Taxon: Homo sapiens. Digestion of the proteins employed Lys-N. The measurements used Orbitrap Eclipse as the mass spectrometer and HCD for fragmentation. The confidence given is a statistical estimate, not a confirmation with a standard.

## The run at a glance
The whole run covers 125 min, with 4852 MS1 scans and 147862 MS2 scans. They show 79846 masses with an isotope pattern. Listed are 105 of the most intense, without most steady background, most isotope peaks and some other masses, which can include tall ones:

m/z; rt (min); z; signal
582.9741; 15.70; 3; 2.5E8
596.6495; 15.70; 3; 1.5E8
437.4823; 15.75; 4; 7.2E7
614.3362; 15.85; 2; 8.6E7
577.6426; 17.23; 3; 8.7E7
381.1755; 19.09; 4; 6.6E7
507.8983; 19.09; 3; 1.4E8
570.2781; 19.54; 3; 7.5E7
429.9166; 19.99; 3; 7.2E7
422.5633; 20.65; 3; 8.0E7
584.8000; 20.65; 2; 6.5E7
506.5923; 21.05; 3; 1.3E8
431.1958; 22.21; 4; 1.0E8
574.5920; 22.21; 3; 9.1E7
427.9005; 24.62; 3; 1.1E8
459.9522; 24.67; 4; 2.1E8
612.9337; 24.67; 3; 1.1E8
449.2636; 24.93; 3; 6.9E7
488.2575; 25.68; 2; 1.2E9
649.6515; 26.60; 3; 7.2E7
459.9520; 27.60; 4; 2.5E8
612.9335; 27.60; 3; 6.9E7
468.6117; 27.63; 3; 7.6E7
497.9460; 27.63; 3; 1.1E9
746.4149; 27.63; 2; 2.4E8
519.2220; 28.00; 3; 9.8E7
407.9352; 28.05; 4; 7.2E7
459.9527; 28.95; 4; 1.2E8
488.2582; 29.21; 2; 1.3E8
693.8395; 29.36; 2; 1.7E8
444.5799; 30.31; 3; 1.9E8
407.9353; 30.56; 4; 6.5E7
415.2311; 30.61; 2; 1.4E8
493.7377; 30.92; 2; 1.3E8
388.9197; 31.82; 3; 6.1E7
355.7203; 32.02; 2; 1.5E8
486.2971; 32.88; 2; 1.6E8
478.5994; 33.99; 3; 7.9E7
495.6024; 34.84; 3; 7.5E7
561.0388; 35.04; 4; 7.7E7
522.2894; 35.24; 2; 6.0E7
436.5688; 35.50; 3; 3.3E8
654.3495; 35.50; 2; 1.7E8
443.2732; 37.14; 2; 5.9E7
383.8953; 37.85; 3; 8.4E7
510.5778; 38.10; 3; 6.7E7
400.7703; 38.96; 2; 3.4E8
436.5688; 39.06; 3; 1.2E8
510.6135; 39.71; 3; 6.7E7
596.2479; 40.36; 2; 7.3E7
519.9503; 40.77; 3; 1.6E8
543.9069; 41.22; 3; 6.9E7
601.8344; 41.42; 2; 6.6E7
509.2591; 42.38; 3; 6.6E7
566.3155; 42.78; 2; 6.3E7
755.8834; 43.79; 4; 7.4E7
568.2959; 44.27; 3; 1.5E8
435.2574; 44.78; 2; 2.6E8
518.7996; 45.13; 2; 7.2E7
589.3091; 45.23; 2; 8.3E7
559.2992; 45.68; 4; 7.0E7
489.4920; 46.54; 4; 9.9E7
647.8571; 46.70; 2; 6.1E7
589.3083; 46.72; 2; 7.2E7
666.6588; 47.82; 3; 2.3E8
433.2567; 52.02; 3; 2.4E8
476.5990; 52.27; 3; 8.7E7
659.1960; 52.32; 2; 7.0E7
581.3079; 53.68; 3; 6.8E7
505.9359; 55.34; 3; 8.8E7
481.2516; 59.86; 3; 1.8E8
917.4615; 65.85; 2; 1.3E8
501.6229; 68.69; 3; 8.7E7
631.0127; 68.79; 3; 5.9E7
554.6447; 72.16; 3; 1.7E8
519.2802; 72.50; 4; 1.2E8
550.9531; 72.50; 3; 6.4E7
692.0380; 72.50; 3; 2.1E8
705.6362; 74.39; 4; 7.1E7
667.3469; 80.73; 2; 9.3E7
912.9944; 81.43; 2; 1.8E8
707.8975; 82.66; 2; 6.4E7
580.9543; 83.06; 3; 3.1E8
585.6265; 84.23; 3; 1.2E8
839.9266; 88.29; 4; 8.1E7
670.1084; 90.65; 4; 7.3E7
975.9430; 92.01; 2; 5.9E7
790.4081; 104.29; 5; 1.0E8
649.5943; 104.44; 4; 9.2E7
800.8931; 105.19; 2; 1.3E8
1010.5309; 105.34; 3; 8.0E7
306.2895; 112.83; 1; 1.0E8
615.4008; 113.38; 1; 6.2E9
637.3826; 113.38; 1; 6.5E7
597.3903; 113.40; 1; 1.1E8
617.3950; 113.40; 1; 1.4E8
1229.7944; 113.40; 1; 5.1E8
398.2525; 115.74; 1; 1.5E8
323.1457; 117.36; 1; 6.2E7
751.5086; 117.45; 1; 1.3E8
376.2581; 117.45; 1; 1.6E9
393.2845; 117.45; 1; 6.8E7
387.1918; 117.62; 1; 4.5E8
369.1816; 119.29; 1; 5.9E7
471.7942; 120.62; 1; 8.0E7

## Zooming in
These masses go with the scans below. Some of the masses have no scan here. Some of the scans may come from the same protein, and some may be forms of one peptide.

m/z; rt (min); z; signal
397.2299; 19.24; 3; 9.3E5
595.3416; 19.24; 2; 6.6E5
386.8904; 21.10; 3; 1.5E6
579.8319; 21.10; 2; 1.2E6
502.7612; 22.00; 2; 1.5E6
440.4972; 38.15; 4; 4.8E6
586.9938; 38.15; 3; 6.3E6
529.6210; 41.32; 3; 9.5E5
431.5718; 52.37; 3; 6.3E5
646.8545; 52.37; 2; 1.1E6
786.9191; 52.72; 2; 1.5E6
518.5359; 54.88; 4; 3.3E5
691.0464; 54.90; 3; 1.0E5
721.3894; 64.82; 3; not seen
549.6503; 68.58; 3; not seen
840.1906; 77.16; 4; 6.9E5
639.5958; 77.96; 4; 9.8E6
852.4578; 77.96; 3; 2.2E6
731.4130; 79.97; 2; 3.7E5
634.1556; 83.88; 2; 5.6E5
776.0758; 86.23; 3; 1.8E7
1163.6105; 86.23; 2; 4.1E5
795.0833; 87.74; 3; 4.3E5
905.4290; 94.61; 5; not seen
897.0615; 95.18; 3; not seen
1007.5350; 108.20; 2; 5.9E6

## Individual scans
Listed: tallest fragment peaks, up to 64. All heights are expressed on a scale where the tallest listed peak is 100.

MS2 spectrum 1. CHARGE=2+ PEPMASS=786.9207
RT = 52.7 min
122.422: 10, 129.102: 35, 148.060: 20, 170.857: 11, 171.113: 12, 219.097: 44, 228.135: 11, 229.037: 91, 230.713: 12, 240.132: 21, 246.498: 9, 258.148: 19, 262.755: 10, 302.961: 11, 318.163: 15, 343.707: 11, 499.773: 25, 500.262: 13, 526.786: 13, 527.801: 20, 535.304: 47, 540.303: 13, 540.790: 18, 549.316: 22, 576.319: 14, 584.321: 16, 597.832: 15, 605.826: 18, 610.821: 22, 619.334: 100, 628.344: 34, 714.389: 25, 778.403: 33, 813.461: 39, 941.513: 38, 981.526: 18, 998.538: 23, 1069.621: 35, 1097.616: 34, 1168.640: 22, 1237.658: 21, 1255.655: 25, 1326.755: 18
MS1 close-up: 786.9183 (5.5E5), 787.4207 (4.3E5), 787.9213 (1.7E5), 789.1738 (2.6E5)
Assignment: not identified

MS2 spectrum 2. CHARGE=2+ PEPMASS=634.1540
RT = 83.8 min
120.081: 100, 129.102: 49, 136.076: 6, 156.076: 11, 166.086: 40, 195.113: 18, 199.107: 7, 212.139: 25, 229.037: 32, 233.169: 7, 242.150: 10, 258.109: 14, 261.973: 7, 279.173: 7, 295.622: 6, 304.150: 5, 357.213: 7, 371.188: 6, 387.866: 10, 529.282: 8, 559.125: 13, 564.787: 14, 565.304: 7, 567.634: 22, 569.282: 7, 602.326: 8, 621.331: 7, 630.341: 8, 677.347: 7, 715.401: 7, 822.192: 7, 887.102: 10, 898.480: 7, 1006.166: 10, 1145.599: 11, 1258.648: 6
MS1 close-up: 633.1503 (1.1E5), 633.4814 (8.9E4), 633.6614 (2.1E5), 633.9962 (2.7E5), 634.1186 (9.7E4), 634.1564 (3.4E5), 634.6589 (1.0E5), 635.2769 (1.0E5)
Assignment: none found

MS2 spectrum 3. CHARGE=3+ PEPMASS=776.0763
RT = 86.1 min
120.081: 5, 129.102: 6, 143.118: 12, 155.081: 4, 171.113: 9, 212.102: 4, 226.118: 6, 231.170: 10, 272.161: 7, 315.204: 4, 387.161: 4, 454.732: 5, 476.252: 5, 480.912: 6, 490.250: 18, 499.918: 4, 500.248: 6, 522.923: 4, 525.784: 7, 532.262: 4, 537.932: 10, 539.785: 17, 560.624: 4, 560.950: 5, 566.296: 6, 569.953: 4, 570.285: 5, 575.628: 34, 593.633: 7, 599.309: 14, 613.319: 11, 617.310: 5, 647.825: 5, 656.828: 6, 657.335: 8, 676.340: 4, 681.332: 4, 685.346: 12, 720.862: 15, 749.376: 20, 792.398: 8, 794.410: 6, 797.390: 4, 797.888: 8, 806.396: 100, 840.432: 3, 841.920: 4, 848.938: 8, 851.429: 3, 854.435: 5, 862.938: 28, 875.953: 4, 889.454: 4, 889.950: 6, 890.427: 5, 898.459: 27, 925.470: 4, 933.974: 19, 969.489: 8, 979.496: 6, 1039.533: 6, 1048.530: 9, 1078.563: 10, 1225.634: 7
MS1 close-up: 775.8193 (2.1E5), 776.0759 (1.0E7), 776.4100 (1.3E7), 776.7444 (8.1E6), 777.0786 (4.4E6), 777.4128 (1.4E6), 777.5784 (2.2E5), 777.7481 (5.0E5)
Assignment: KEQASHLGGAVFSGAGNIAAATGLV
Match probability: 0.99
Protein: Beta-synuclein (SNCB, Q16143)
Assigned peaks: 231.170 y2, 681.332 b6, 794.410 b7, 851.429 b8, 454.732 b9++, 979.496 b10, 490.250 b10++, 1078.563 b11, 539.785 b11++, 1225.634 b12, 613.319 b12++, 656.828 b13++, 685.346 b14++, 720.862 b15++, 749.376 b16++, 806.396 b17++, 862.938 b18++, 898.459 b19++, 933.974 b20++, 969.489 b21++, 1048.530 b23++, 647.825 b13-H2O++, 676.340 b14-H2O++, 797.390 b17-H2O++, 797.888 b17-NH3++, 854.435 b18-NH3++, 889.454 b19-H2O++, 889.950 b19-NH3++, 925.470 b20-NH3++, 1039.533 b23-H2O++, 143.118 int LG-CO, 171.113 int LG, 272.161 int TGL, 120.081 Imm-F, 657.335 b13++ iso1

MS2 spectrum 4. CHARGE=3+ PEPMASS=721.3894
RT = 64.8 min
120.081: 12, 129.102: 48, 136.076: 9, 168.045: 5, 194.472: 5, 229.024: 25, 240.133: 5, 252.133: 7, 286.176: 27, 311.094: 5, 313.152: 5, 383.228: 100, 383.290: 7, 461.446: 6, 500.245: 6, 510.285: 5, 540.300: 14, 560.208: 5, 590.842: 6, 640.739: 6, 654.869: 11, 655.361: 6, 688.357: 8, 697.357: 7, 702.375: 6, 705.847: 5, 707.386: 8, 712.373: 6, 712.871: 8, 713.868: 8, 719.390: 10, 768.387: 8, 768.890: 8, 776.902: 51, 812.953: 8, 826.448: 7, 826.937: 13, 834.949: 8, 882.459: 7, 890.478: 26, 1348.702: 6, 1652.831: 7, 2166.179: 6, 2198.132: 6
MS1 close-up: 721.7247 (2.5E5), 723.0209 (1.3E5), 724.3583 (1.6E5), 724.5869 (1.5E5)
Assignment: KEQAINRAGIVQEDVQPPGL
Match probability: 0.90
Protein: Small integral membrane protein 20 (SMIM20, Q8N5G0)
Assigned peaks: 286.176 y3, 383.228 y4, 590.842 b11++, 654.869 b12++, 719.390 b13++, 776.902 b14++, 826.448 b15++, 890.478 b16++, 240.133 b2-H2O, 768.387 b14-NH3++, 252.133 int PPG, 768.890 b14-NH3++ iso1

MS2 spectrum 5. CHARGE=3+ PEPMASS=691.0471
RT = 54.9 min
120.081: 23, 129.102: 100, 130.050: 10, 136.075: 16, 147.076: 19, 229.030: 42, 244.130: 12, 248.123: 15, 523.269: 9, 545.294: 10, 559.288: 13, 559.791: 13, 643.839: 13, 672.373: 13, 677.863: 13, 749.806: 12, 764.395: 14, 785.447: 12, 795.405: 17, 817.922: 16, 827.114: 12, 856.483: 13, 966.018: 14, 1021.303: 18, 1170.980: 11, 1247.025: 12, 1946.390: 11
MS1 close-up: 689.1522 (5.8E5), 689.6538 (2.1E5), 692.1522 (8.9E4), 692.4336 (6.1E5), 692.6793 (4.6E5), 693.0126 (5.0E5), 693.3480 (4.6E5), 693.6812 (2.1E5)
Assignment: KLRTDSQSEAVAIQAIRNA
Match probability: 0.90
Protein: Arf-GAP with GTPase, ANK repeat and PH domain-containing protein 2 (AGAP2, Q99490)
Assigned peaks: 672.373 y6, 523.269 b9++, 643.839 b12++, 764.395 b14++, 856.483 b16++

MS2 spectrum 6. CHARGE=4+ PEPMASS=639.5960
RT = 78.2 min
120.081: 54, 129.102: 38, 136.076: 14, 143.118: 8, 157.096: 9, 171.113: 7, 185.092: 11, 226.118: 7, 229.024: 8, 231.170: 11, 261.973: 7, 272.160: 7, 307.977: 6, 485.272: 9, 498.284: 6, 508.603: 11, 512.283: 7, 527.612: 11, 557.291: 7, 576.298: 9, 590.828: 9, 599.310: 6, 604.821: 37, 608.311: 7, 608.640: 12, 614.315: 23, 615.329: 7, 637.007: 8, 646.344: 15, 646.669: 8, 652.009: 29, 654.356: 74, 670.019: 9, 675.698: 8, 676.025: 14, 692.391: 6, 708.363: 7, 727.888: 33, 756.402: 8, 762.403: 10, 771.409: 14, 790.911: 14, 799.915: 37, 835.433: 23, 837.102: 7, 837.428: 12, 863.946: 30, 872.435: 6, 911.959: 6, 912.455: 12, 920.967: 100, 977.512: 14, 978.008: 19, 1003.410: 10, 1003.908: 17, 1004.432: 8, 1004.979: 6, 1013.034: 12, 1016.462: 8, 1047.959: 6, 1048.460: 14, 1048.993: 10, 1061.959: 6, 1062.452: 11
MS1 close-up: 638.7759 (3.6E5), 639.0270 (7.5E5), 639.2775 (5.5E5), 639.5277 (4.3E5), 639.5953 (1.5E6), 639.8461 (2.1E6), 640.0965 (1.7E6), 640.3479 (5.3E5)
Compared with scan 3, this peptide measures about 229.15 Da heavier. Recurring here: scan 3's y2. Shifted by that mass, divided by the ion's charge: that scan's b10++ to 604.821 (b12++ here), b11++ to 654.356 (b13++ here), b12++ to 727.888 (b14++ here), b13++ to 771.409 (b15++ here), b14++ to 799.915 (b16++ here).
Assignment: KTKEQASHLGGAVFSGAGNIAAATGLV
Match probability: 0.90
Protein: Beta-synuclein (SNCB, Q16143)
Assigned peaks: 231.170 y2, 512.283 b9++, 604.821 b12++, 654.356 b13++, 727.888 b14++, 771.409 b15++, 799.915 b16++, 835.433 b17++, 557.291 b17+++, 863.946 b18++, 576.298 b18+++, 920.967 b19++, 614.315 b19+++, 977.512 b20++, 652.009 b20+++, 1013.034 b21++, 675.698 b21+++, 171.113 b3-NH3++, 762.403 b15-H2O++, 790.911 b16-H2O++, 911.959 b19-H2O++, 912.455 b19-NH3++, 272.160 int TGL, 120.081 Imm-F, 978.008 b20++ iso1

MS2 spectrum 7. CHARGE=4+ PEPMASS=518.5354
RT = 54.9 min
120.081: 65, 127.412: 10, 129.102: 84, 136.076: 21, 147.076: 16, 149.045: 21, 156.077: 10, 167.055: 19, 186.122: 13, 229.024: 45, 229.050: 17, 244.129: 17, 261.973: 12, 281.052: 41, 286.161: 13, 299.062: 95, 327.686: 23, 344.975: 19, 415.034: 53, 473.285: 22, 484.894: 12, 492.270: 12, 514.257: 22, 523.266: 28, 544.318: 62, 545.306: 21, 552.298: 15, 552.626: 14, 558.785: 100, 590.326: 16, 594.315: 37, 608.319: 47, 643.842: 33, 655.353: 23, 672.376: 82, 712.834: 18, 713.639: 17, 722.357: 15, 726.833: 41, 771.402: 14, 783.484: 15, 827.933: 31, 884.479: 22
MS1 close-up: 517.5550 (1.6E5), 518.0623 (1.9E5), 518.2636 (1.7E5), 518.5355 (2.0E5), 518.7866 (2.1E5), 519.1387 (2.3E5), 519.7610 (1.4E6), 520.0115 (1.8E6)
The same neutral mass as scan 5, in a different charge state and at about the same time. The peaks in common include scan 5's b9++, b12++ and y6.
Assignment: KLRTDSQSEAVAIQAIRNA
Match probability: 0.90
Protein: Arf-GAP with GTPase, ANK repeat and PH domain-containing protein 2 (AGAP2, Q99490)
Assigned peaks: 473.285 y4, 544.318 y5, 672.376 y6, 523.266 b9++, 558.785 b10++, 608.319 b11++, 643.842 b12++, 655.353 y6-NH3, 514.257 b9-H2O++

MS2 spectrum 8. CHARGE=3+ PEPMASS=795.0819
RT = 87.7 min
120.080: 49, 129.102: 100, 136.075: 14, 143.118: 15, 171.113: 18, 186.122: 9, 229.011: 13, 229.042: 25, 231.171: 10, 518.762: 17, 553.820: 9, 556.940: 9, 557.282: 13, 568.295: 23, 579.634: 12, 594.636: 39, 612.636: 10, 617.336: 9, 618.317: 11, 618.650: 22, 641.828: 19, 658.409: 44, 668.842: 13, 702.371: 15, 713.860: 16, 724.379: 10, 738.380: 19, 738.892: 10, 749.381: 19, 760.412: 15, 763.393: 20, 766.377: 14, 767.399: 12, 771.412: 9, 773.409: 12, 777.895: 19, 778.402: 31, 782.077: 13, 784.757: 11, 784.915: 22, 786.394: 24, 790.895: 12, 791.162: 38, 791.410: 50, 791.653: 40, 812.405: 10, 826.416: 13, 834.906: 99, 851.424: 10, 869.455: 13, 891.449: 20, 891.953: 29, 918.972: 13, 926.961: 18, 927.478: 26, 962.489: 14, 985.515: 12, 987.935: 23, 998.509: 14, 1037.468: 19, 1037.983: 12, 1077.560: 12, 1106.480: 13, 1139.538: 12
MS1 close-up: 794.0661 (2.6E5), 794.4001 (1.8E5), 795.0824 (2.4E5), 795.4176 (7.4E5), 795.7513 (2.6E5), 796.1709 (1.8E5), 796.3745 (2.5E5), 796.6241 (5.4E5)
Compared with scan 3, this peptide measures about 57.02 Da heavier. The peaks in common include scan 3's y2. Moved by the same mass, divided by the ion's charge: that scan's b7 to 851.424, b10++ to 518.762, b11++ to 568.295, b12++ to 641.828, b14++ to 713.860.
Assignment: KEQASH(cam)LGGAVFSGAGNIAAATGLV
Match probability: 0.50
Runners-up: KE(cam)QASHLGGAVFSGAGNIAAATGLV (0.15); K(cam)EQASHLGGAVFSGAGNIAAATGLV (0.05); (cam)-KEQASHLGGAVFSGAGNIAAATGLV (0.05); anything else (0.25)
Protein: Beta-synuclein (SNCB, Q16143), if the peptide is right
Assigned peaks under the best match: 231.171 y2, 851.424 b7, 518.762 b10++, 568.295 b11++, 641.828 b12++, 713.860 b14++, 749.381 b15++, 777.895 b16++, 834.906 b17++, 891.449 b18++, 926.961 b19++, 962.489 b20++, 869.455 y10-NH3, 120.080 Imm-F, 778.402 b16++ iso1, 891.953 b18++ iso1

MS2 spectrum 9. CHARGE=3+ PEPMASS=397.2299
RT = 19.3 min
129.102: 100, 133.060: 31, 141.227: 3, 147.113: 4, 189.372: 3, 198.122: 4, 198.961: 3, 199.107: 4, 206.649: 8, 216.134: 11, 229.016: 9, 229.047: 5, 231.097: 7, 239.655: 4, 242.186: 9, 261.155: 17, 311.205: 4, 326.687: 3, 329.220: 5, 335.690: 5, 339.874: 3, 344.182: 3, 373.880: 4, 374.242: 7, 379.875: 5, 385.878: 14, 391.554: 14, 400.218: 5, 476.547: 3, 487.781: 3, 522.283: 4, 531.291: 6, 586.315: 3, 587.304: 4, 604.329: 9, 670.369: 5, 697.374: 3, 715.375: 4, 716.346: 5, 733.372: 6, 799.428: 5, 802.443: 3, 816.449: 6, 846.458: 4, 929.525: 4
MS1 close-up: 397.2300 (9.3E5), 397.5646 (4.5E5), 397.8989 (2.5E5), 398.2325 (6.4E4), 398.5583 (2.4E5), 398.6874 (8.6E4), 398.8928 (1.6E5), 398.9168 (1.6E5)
Assignment: KSKIETEIKN
Match probability: 0.99
Protein: Calcyclin-binding protein (CACYBP, Q9HB71)
Assigned peaks: 133.060 y1, 261.155 y2, 374.242 y3, 604.329 y5, 733.372 y6, 846.458 y7, 487.781 y8++, 531.291 y9++, 216.134 b2, 816.449 b7, 929.525 b8, 586.315 y5-H2O, 587.304 y5-NH3, 716.346 y6-NH3, 522.283 y9-H2O++, 198.122 b2-H2O, 199.107 b2-NH3, 670.369 b6-NH3, 335.690 b6-NH3++, 799.428 b7-NH3, 400.218 b7-NH3++, 391.554 prec-NH3+++, 231.097 int ET, 242.186 int KI, 311.205 int SKI-H2O, 329.220 int SKI, 344.182 int IET

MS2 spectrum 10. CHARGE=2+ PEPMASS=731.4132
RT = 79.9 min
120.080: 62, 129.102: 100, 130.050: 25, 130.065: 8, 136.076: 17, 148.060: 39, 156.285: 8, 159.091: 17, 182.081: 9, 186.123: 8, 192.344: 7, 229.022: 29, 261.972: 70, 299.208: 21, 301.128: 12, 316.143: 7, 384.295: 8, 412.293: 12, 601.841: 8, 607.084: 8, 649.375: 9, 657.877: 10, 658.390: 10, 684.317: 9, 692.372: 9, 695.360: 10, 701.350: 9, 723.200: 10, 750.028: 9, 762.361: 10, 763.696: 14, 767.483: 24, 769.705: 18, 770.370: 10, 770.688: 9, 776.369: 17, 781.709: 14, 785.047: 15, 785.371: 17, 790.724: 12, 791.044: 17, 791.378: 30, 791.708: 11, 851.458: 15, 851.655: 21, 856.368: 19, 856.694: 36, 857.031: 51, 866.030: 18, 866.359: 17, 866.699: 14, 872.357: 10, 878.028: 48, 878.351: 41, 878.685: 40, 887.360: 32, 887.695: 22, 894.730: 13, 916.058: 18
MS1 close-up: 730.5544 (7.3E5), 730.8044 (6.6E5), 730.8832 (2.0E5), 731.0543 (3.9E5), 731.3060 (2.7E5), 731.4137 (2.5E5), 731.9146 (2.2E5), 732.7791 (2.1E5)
Assignment: KGILGNAIKWNFT
Match probability: 0.90
Protein: Phospholipid hydroperoxide glutathione peroxidase GPX4 (GPX4, P36969)
Assigned peaks: 695.360 y5, 186.123 b2, 299.208 b3, 412.293 b4, 767.483 b8, 384.295 a4, 120.080 Imm-F, 159.091 Imm-W

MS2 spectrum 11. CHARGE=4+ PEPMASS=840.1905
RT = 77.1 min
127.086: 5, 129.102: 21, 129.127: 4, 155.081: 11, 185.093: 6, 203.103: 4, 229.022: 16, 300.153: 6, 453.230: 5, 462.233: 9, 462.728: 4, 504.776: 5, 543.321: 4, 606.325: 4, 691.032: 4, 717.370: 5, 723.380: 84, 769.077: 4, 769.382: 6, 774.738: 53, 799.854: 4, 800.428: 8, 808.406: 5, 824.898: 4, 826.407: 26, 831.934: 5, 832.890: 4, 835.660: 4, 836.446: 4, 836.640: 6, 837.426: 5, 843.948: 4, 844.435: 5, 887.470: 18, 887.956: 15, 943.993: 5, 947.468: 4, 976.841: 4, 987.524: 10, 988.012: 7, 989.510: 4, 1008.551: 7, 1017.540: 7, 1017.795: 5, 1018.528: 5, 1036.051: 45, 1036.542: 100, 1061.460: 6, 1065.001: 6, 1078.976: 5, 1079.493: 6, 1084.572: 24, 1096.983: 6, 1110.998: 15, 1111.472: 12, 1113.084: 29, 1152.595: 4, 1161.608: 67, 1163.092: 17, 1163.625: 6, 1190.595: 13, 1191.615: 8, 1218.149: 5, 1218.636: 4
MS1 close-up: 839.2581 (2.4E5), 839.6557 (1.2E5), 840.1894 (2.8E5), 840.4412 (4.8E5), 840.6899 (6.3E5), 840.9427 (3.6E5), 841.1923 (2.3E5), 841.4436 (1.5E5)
Assignment: KSTGGPPGSGPLPGPPSLSSGSGSRELLGAELRASP
Match probability: 0.90
Protein: Arf-GAP with GTPase, ANK repeat and PH domain-containing protein 2 (AGAP2, Q99490)
Assigned peaks: 203.103 y2, 543.321 y5, 800.428 y8, 843.948 y17++, 887.470 y18++, 943.993 y19++, 987.524 y20++, 1036.051 y21++, 691.032 y21+++, 1084.572 y22++, 723.380 y22+++, 1113.084 y23++, 1161.608 y24++, 774.738 y24+++, 1218.149 y25++, 769.382 b9, 826.407 b10, 462.233 b11++, 1036.542 b12, 836.446 b19++, 976.841 b32+++, 185.093 y2-H2O, 1152.595 y24-H2O++, 300.153 b3-NH3, 808.406 b10-H2O, 453.230 b11-H2O++, 1018.528 b12-H2O, 1008.551 a12, 127.086 int GP-CO, 155.081 int GP

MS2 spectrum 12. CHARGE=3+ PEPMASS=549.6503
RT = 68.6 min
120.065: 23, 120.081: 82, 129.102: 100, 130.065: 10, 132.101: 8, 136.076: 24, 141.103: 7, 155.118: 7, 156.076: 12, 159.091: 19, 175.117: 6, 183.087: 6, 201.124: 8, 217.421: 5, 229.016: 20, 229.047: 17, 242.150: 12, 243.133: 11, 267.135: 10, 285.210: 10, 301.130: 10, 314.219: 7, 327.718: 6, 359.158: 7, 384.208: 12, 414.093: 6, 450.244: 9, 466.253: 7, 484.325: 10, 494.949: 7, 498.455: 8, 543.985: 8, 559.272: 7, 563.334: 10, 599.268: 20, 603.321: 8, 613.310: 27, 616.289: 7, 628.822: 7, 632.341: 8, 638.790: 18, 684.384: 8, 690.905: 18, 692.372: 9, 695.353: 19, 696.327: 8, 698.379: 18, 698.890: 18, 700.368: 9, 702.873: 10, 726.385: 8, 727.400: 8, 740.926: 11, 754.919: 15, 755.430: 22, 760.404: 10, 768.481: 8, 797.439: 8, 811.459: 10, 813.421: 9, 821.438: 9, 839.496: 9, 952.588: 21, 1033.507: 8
Compared with scan 10, this peptide measures about 185.12 Da heavier. Shared peaks include that scan's y5. Shifted by that mass: scan 10's b3 to 484.325 (b5 here), b8 to 952.588 (b10 here).
Assignment: KGKGILGNAIKWNFT
Match probability: 0.99
Protein: Phospholipid hydroperoxide glutathione peroxidase GPX4 (GPX4, P36969)
Assigned peaks: 120.065 y1, 267.135 y2, 695.353 y5, 314.219 b3, 484.325 b5, 327.718 b7++, 768.481 b8, 839.496 b9, 952.588 b10, 690.905 b13++, 1033.507 y9-NH3, 755.430 b14-H2O++, 543.985 prec-NH3+++, 120.081 Imm-F, 159.091 Imm-W

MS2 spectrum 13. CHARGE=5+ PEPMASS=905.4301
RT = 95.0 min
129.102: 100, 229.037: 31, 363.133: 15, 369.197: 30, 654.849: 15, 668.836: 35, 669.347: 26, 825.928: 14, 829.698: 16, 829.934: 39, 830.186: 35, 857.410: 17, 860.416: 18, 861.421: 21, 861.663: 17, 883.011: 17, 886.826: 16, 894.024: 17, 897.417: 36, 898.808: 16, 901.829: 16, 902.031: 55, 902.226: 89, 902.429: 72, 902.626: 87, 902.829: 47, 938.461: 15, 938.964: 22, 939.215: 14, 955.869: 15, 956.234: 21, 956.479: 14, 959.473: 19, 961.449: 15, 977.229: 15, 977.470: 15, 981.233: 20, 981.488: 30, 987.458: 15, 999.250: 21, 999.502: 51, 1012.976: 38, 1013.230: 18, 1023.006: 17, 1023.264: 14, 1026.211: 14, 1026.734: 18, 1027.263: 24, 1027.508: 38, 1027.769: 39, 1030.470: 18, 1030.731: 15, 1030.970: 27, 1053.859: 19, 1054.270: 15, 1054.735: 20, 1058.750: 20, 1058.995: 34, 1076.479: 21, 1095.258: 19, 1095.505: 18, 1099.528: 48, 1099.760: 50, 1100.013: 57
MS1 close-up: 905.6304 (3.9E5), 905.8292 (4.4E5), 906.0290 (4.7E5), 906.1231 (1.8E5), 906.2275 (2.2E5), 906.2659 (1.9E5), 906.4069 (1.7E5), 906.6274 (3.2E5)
Assignment: unidentified

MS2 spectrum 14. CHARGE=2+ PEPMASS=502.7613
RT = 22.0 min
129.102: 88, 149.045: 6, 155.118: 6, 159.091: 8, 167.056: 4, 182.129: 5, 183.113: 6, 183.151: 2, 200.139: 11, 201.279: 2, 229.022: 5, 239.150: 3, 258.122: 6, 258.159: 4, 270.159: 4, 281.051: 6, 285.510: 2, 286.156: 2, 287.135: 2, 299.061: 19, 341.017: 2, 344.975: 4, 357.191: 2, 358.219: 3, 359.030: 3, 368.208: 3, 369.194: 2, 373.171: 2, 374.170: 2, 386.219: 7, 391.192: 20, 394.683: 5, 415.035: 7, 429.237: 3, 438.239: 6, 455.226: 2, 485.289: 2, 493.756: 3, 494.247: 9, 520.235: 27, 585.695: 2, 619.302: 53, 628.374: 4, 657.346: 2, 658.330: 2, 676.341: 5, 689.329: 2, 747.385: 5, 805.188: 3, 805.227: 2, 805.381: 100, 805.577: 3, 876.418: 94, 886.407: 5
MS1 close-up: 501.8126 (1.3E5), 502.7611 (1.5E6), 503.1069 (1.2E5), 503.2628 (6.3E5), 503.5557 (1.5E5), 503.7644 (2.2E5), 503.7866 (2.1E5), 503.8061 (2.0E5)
Assignment: KAWVESRE
Match probability: 0.99
Protein: Calcyclin-binding protein (CACYBP, Q9HB71)
Assigned peaks: 391.192 y3, 520.235 y4, 619.302 y5, 805.381 y6, 876.418 y7, 200.139 b2, 386.219 b3, 485.289 b4, 429.237 b7++, 287.135 y2-NH3, 374.170 y3-NH3, 394.683 y6-NH3++, 182.129 b2-H2O, 183.113 b2-NH3, 368.208 b3-H2O, 369.194 b3-NH3, 358.219 a3, 493.756 prec-H2O++, 494.247 prec-NH3++, 258.122 int AW, 258.159 int WV-CO, 286.156 int WV, 357.191 int AWV, 159.091 Imm-W

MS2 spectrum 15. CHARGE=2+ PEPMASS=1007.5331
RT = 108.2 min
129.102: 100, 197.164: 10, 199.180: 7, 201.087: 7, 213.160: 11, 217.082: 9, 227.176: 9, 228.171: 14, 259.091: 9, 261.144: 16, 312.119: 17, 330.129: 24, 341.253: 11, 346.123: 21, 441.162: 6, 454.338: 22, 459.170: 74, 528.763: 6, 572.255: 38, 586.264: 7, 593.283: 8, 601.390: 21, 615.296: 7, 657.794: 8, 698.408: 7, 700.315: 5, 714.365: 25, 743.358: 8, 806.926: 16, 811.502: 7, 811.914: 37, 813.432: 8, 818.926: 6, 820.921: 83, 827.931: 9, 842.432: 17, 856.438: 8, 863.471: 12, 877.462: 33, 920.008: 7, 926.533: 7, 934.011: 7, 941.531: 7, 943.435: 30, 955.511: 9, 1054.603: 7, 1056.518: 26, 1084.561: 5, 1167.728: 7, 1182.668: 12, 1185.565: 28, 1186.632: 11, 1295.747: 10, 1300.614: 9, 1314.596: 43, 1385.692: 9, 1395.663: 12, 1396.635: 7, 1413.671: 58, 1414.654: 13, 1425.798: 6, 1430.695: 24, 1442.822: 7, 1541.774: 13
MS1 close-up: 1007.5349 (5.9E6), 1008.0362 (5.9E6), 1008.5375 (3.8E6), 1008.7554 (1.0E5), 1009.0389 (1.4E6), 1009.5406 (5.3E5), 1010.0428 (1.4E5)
Assignment: (ac)-ASEELQKDLEEVKVLLE
Match probability: 0.99
Protein: Calcyclin-binding protein (CACYBP, Q9HB71)
Assigned peaks: 261.144 y2, 601.390 y5, 201.087 b2, 330.129 b3, 459.170 b4, 572.255 b5, 700.315 b6, 943.435 b8, 1056.518 b9, 528.763 b9++, 1185.565 b10, 593.283 b10++, 1314.596 b11, 1413.671 b12, 1541.774 b13, 820.921 b14++, 877.462 b15++, 934.011 b16++, 1054.603 y9-NH3, 312.119 b3-H2O, 441.162 b4-H2O, 1395.663 b12-H2O, 1396.635 b12-NH3, 811.914 b14-H2O++, 199.180 int LL-CO, 213.160 int VL, 217.082 int SE, 227.176 int LL, 228.171 int VK, 259.091 int EE, 341.253 int KVL, 346.123 int SEE, 454.338 int KVLL

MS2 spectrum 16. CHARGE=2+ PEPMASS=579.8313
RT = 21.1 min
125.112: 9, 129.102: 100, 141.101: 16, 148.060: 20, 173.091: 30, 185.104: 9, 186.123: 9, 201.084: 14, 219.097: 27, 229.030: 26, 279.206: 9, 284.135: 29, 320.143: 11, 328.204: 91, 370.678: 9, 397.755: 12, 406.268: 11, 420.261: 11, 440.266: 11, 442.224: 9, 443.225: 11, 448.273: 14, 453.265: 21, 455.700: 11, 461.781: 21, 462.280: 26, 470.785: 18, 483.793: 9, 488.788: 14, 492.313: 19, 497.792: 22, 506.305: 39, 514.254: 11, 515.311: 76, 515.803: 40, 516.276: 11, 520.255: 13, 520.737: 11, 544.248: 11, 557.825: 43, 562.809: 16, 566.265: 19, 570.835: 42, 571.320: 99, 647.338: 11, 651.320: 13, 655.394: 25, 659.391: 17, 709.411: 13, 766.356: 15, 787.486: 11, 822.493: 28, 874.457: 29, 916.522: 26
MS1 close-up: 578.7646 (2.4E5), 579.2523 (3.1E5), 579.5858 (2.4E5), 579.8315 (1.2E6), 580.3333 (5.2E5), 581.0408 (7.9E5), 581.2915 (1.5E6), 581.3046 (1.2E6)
Assignment: KRVRDALTAE
Match probability: 0.90
Protein: Calcyclin-binding protein (CACYBP, Q9HB71)
Assigned peaks: 148.060 y1, 219.097 y2, 320.143 y3, 874.457 y8, 655.394 b5, 328.204 b5++, 420.261 b7++, 470.785 b8++, 506.305 b9++, 201.084 y2-H2O, 709.411 b6-NH3, 822.493 b7-NH3, 461.781 b8-H2O++, 462.280 b8-NH3++, 497.792 b9-NH3++, 570.835 prec-H2O++, 571.320 prec-NH3++, 173.091 int TA

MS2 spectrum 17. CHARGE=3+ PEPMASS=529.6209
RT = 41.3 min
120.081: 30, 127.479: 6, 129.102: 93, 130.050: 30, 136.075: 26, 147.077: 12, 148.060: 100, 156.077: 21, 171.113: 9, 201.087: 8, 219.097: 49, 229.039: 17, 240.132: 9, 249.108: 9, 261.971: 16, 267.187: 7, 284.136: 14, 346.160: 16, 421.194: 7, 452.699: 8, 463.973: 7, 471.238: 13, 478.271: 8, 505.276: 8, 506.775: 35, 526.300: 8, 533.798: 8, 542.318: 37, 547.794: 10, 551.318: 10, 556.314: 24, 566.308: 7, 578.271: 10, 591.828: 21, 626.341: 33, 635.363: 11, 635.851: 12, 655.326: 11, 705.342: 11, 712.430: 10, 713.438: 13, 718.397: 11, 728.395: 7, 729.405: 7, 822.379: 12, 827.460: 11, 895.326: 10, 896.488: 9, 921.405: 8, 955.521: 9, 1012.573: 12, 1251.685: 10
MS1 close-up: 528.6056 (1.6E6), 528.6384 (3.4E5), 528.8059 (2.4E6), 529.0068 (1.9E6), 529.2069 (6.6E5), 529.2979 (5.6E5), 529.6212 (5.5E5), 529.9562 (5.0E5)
Assignment: KTRE(cam)GVVQGVASVAE
Match probability: 0.65
Runners-up: anything else (0.35)
Protein: Beta-synuclein (SNCB, Q16143), if the peptide is right
Assigned peaks: 148.060 y1, 219.097 y2, 728.395 b6, 827.460 b7, 955.521 b8, 478.271 b8++, 1012.573 b9, 506.775 b9++, 556.314 b10++, 591.828 b11++, 130.050 y1-H2O, 201.087 y2-H2O, 547.794 b10-NH3++, 1251.685 b12-H2O, 626.341 b12-H2O++, 171.113 int VA

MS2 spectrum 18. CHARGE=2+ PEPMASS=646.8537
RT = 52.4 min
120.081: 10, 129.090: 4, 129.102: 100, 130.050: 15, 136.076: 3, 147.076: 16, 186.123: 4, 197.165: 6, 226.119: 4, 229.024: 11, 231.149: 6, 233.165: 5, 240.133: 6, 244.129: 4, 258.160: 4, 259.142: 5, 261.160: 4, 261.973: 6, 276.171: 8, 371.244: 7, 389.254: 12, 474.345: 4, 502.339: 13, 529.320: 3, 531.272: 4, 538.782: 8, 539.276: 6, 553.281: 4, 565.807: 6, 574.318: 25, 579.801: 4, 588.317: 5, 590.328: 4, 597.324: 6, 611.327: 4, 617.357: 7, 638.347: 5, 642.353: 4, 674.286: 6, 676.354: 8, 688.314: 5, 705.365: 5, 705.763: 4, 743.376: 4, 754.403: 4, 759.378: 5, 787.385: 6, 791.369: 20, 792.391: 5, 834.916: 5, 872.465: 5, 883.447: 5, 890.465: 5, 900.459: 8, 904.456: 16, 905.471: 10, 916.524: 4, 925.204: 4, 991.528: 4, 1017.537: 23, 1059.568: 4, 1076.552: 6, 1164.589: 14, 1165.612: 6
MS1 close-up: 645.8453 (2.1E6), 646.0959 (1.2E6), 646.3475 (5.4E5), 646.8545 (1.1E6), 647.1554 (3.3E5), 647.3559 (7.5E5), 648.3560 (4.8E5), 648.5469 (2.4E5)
Assignment: KFLIDKNGC(cam)VV
Match probability: 0.99
Protein: Phospholipid hydroperoxide glutathione peroxidase GPX4 (GPX4, P36969)
Assigned peaks: 676.354 y6, 791.369 y7, 904.456 y8, 1017.537 y9, 276.171 b2, 389.254 b3, 502.339 b4, 617.357 b5, 916.524 b8, 1076.552 b9, 538.782 b9++, 588.317 b10++, 258.160 b2-H2O, 259.142 b2-NH3, 371.244 b3-H2O, 579.801 b10-NH3++, 474.345 a4, 638.347 prec-NH3++, 120.081 Imm-F

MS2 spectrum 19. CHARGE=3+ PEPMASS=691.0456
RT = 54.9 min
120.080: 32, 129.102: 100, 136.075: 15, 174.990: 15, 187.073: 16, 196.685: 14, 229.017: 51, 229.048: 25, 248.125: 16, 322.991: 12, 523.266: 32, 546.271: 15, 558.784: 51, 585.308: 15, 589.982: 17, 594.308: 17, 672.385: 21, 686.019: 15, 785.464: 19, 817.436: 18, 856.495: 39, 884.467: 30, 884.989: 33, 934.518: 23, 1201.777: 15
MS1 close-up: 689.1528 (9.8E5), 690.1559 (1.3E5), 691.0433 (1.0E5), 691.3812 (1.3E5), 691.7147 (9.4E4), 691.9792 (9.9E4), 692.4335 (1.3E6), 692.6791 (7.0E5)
Same neutral mass as scan 7, at another charge and at about the same time. The peaks in common include scan 7's b9++, b10++ and y6.
Assignment: KLRTDSQSEAVAIQAIRNA
Match probability: 0.90
Protein: Arf-GAP with GTPase, ANK repeat and PH domain-containing protein 2 (AGAP2, Q99490)
Assigned peaks: 672.385 y6, 785.464 y7, 856.495 y8, 523.266 b9++, 558.784 b10++, 934.518 b17++, 187.073 y2-NH3

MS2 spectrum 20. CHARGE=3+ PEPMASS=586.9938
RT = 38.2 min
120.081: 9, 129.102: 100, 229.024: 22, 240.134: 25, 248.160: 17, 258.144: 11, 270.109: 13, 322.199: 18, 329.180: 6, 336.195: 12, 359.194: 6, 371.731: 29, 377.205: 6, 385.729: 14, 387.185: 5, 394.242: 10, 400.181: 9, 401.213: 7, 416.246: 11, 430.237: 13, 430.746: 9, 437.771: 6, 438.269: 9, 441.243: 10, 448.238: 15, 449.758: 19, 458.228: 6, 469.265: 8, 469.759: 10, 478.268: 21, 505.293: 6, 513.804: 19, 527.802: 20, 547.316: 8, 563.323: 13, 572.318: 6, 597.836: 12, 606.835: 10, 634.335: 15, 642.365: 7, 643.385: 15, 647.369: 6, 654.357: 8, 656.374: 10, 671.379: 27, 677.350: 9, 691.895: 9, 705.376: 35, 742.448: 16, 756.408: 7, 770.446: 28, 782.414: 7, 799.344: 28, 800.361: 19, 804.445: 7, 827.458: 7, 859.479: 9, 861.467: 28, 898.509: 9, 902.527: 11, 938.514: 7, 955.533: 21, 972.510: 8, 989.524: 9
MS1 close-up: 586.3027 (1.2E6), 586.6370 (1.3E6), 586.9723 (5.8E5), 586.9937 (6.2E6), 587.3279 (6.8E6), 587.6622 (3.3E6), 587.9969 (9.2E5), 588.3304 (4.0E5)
Assignment: KTREGVVQGVASVAEKT
Match probability: 0.99
Protein: Beta-synuclein (SNCB, Q16143)
Assigned peaks: 248.160 y2, 377.205 y3, 448.238 y4, 547.316 y5, 634.335 y6, 705.376 y7, 804.445 y8, 861.467 y9, 989.524 y10, 572.318 b5, 671.379 b6, 336.195 b6++, 770.446 b7, 385.729 b7++, 898.509 b8, 449.758 b8++, 955.533 b9, 478.268 b9++, 527.802 b10++, 563.323 b11++, 606.835 b12++, 656.374 b13++, 691.895 b14++, 756.408 b15++, 359.194 y3-H2O, 430.237 y4-H2O, 972.510 y10-NH3, 654.357 b6-NH3, 441.243 b8-NH3++, 938.514 b9-NH3, 469.265 b9-H2O++, 469.759 b9-NH3++, 597.836 b12-H2O++, 647.369 b13-H2O++, 643.385 a6, 240.134 int EK-H2O, 258.144 int EK, 329.180 int AEK, 387.185 int SVAE

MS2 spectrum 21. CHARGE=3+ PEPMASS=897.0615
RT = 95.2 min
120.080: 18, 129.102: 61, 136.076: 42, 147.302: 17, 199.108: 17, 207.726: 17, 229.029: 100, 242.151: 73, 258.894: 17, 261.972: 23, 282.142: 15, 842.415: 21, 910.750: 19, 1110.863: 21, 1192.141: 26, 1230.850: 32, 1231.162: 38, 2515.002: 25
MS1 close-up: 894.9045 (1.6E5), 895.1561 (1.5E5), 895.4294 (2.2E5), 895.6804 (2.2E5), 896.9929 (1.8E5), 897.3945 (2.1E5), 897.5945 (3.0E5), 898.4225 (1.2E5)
Assignment: no confident match

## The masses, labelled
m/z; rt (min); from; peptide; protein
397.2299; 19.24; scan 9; KSKIETEIKN; CACYBP
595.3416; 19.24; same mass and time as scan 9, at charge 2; KSKIETEIKN; CACYBP
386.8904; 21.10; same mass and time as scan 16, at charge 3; KRVRDALTAE; CACYBP
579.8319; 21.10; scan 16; KRVRDALTAE; CACYBP
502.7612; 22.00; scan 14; KAWVESRE; CACYBP
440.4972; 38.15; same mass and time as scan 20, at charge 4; KTREGVVQGVASVAEKT; SNCB
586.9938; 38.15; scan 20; KTREGVVQGVASVAEKT; SNCB
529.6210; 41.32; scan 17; KTRE(cam)GVVQGVASVAE (uncertain); SNCB, if the peptide is right
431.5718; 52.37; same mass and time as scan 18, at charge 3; KFLIDKNGC(cam)VV; GPX4
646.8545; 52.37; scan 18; KFLIDKNGC(cam)VV; GPX4
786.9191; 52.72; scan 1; unknown; -
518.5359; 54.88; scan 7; KLRTDSQSEAVAIQAIRNA; AGAP2
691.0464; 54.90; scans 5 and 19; KLRTDSQSEAVAIQAIRNA; AGAP2
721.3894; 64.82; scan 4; KEQAINRAGIVQEDVQPPGL; SMIM20
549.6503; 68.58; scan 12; KGKGILGNAIKWNFT; GPX4
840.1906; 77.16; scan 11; KSTGGPPGSGPLPGPPSLSSGSGSRELLGAELRASP; AGAP2
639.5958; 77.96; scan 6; KTKEQASHLGGAVFSGAGNIAAATGLV; SNCB
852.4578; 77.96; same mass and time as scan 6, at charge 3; KTKEQASHLGGAVFSGAGNIAAATGLV; SNCB
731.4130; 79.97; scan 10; KGILGNAIKWNFT; GPX4
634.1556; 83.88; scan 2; unknown; -
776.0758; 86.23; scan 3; KEQASHLGGAVFSGAGNIAAATGLV; SNCB
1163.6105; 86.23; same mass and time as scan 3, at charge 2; KEQASHLGGAVFSGAGNIAAATGLV; SNCB
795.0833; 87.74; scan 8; KEQASH(cam)LGGAVFSGAGNIAAATGLV (uncertain); SNCB, if the peptide is right
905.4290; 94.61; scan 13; unknown; -
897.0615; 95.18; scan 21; unknown; -
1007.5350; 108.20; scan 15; (ac)-ASEELQKDLEEVKVLLE; CACYBP

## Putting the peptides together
- Scans 3, 6 and 20: 3 peptides of Beta-synuclein (SNCB, Q16143). These scans cover residues 43-84 of its 134 residues. Scans 8 and 17 may belong here too.
- Scans 5, 7, 11 and 19: 2 peptides of Arf-GAP with GTPase, ANK repeat and PH domain-containing protein 2 (AGAP2, Q99490). These scans cover residues 354-389 and 922-940 of its 1192 residues.
- Scans 9, 14, 15 and 16: 4 peptides of Calcyclin-binding protein (CACYBP, Q9HB71). These scans cover residues 2-18, 23-42 and 212-219 of its 228 residues.
- Scans 10, 12 and 18: 3 peptides of Phospholipid hydroperoxide glutathione peroxidase GPX4 (GPX4, P36969). These scans cover residues 152-177 of its 197 residues.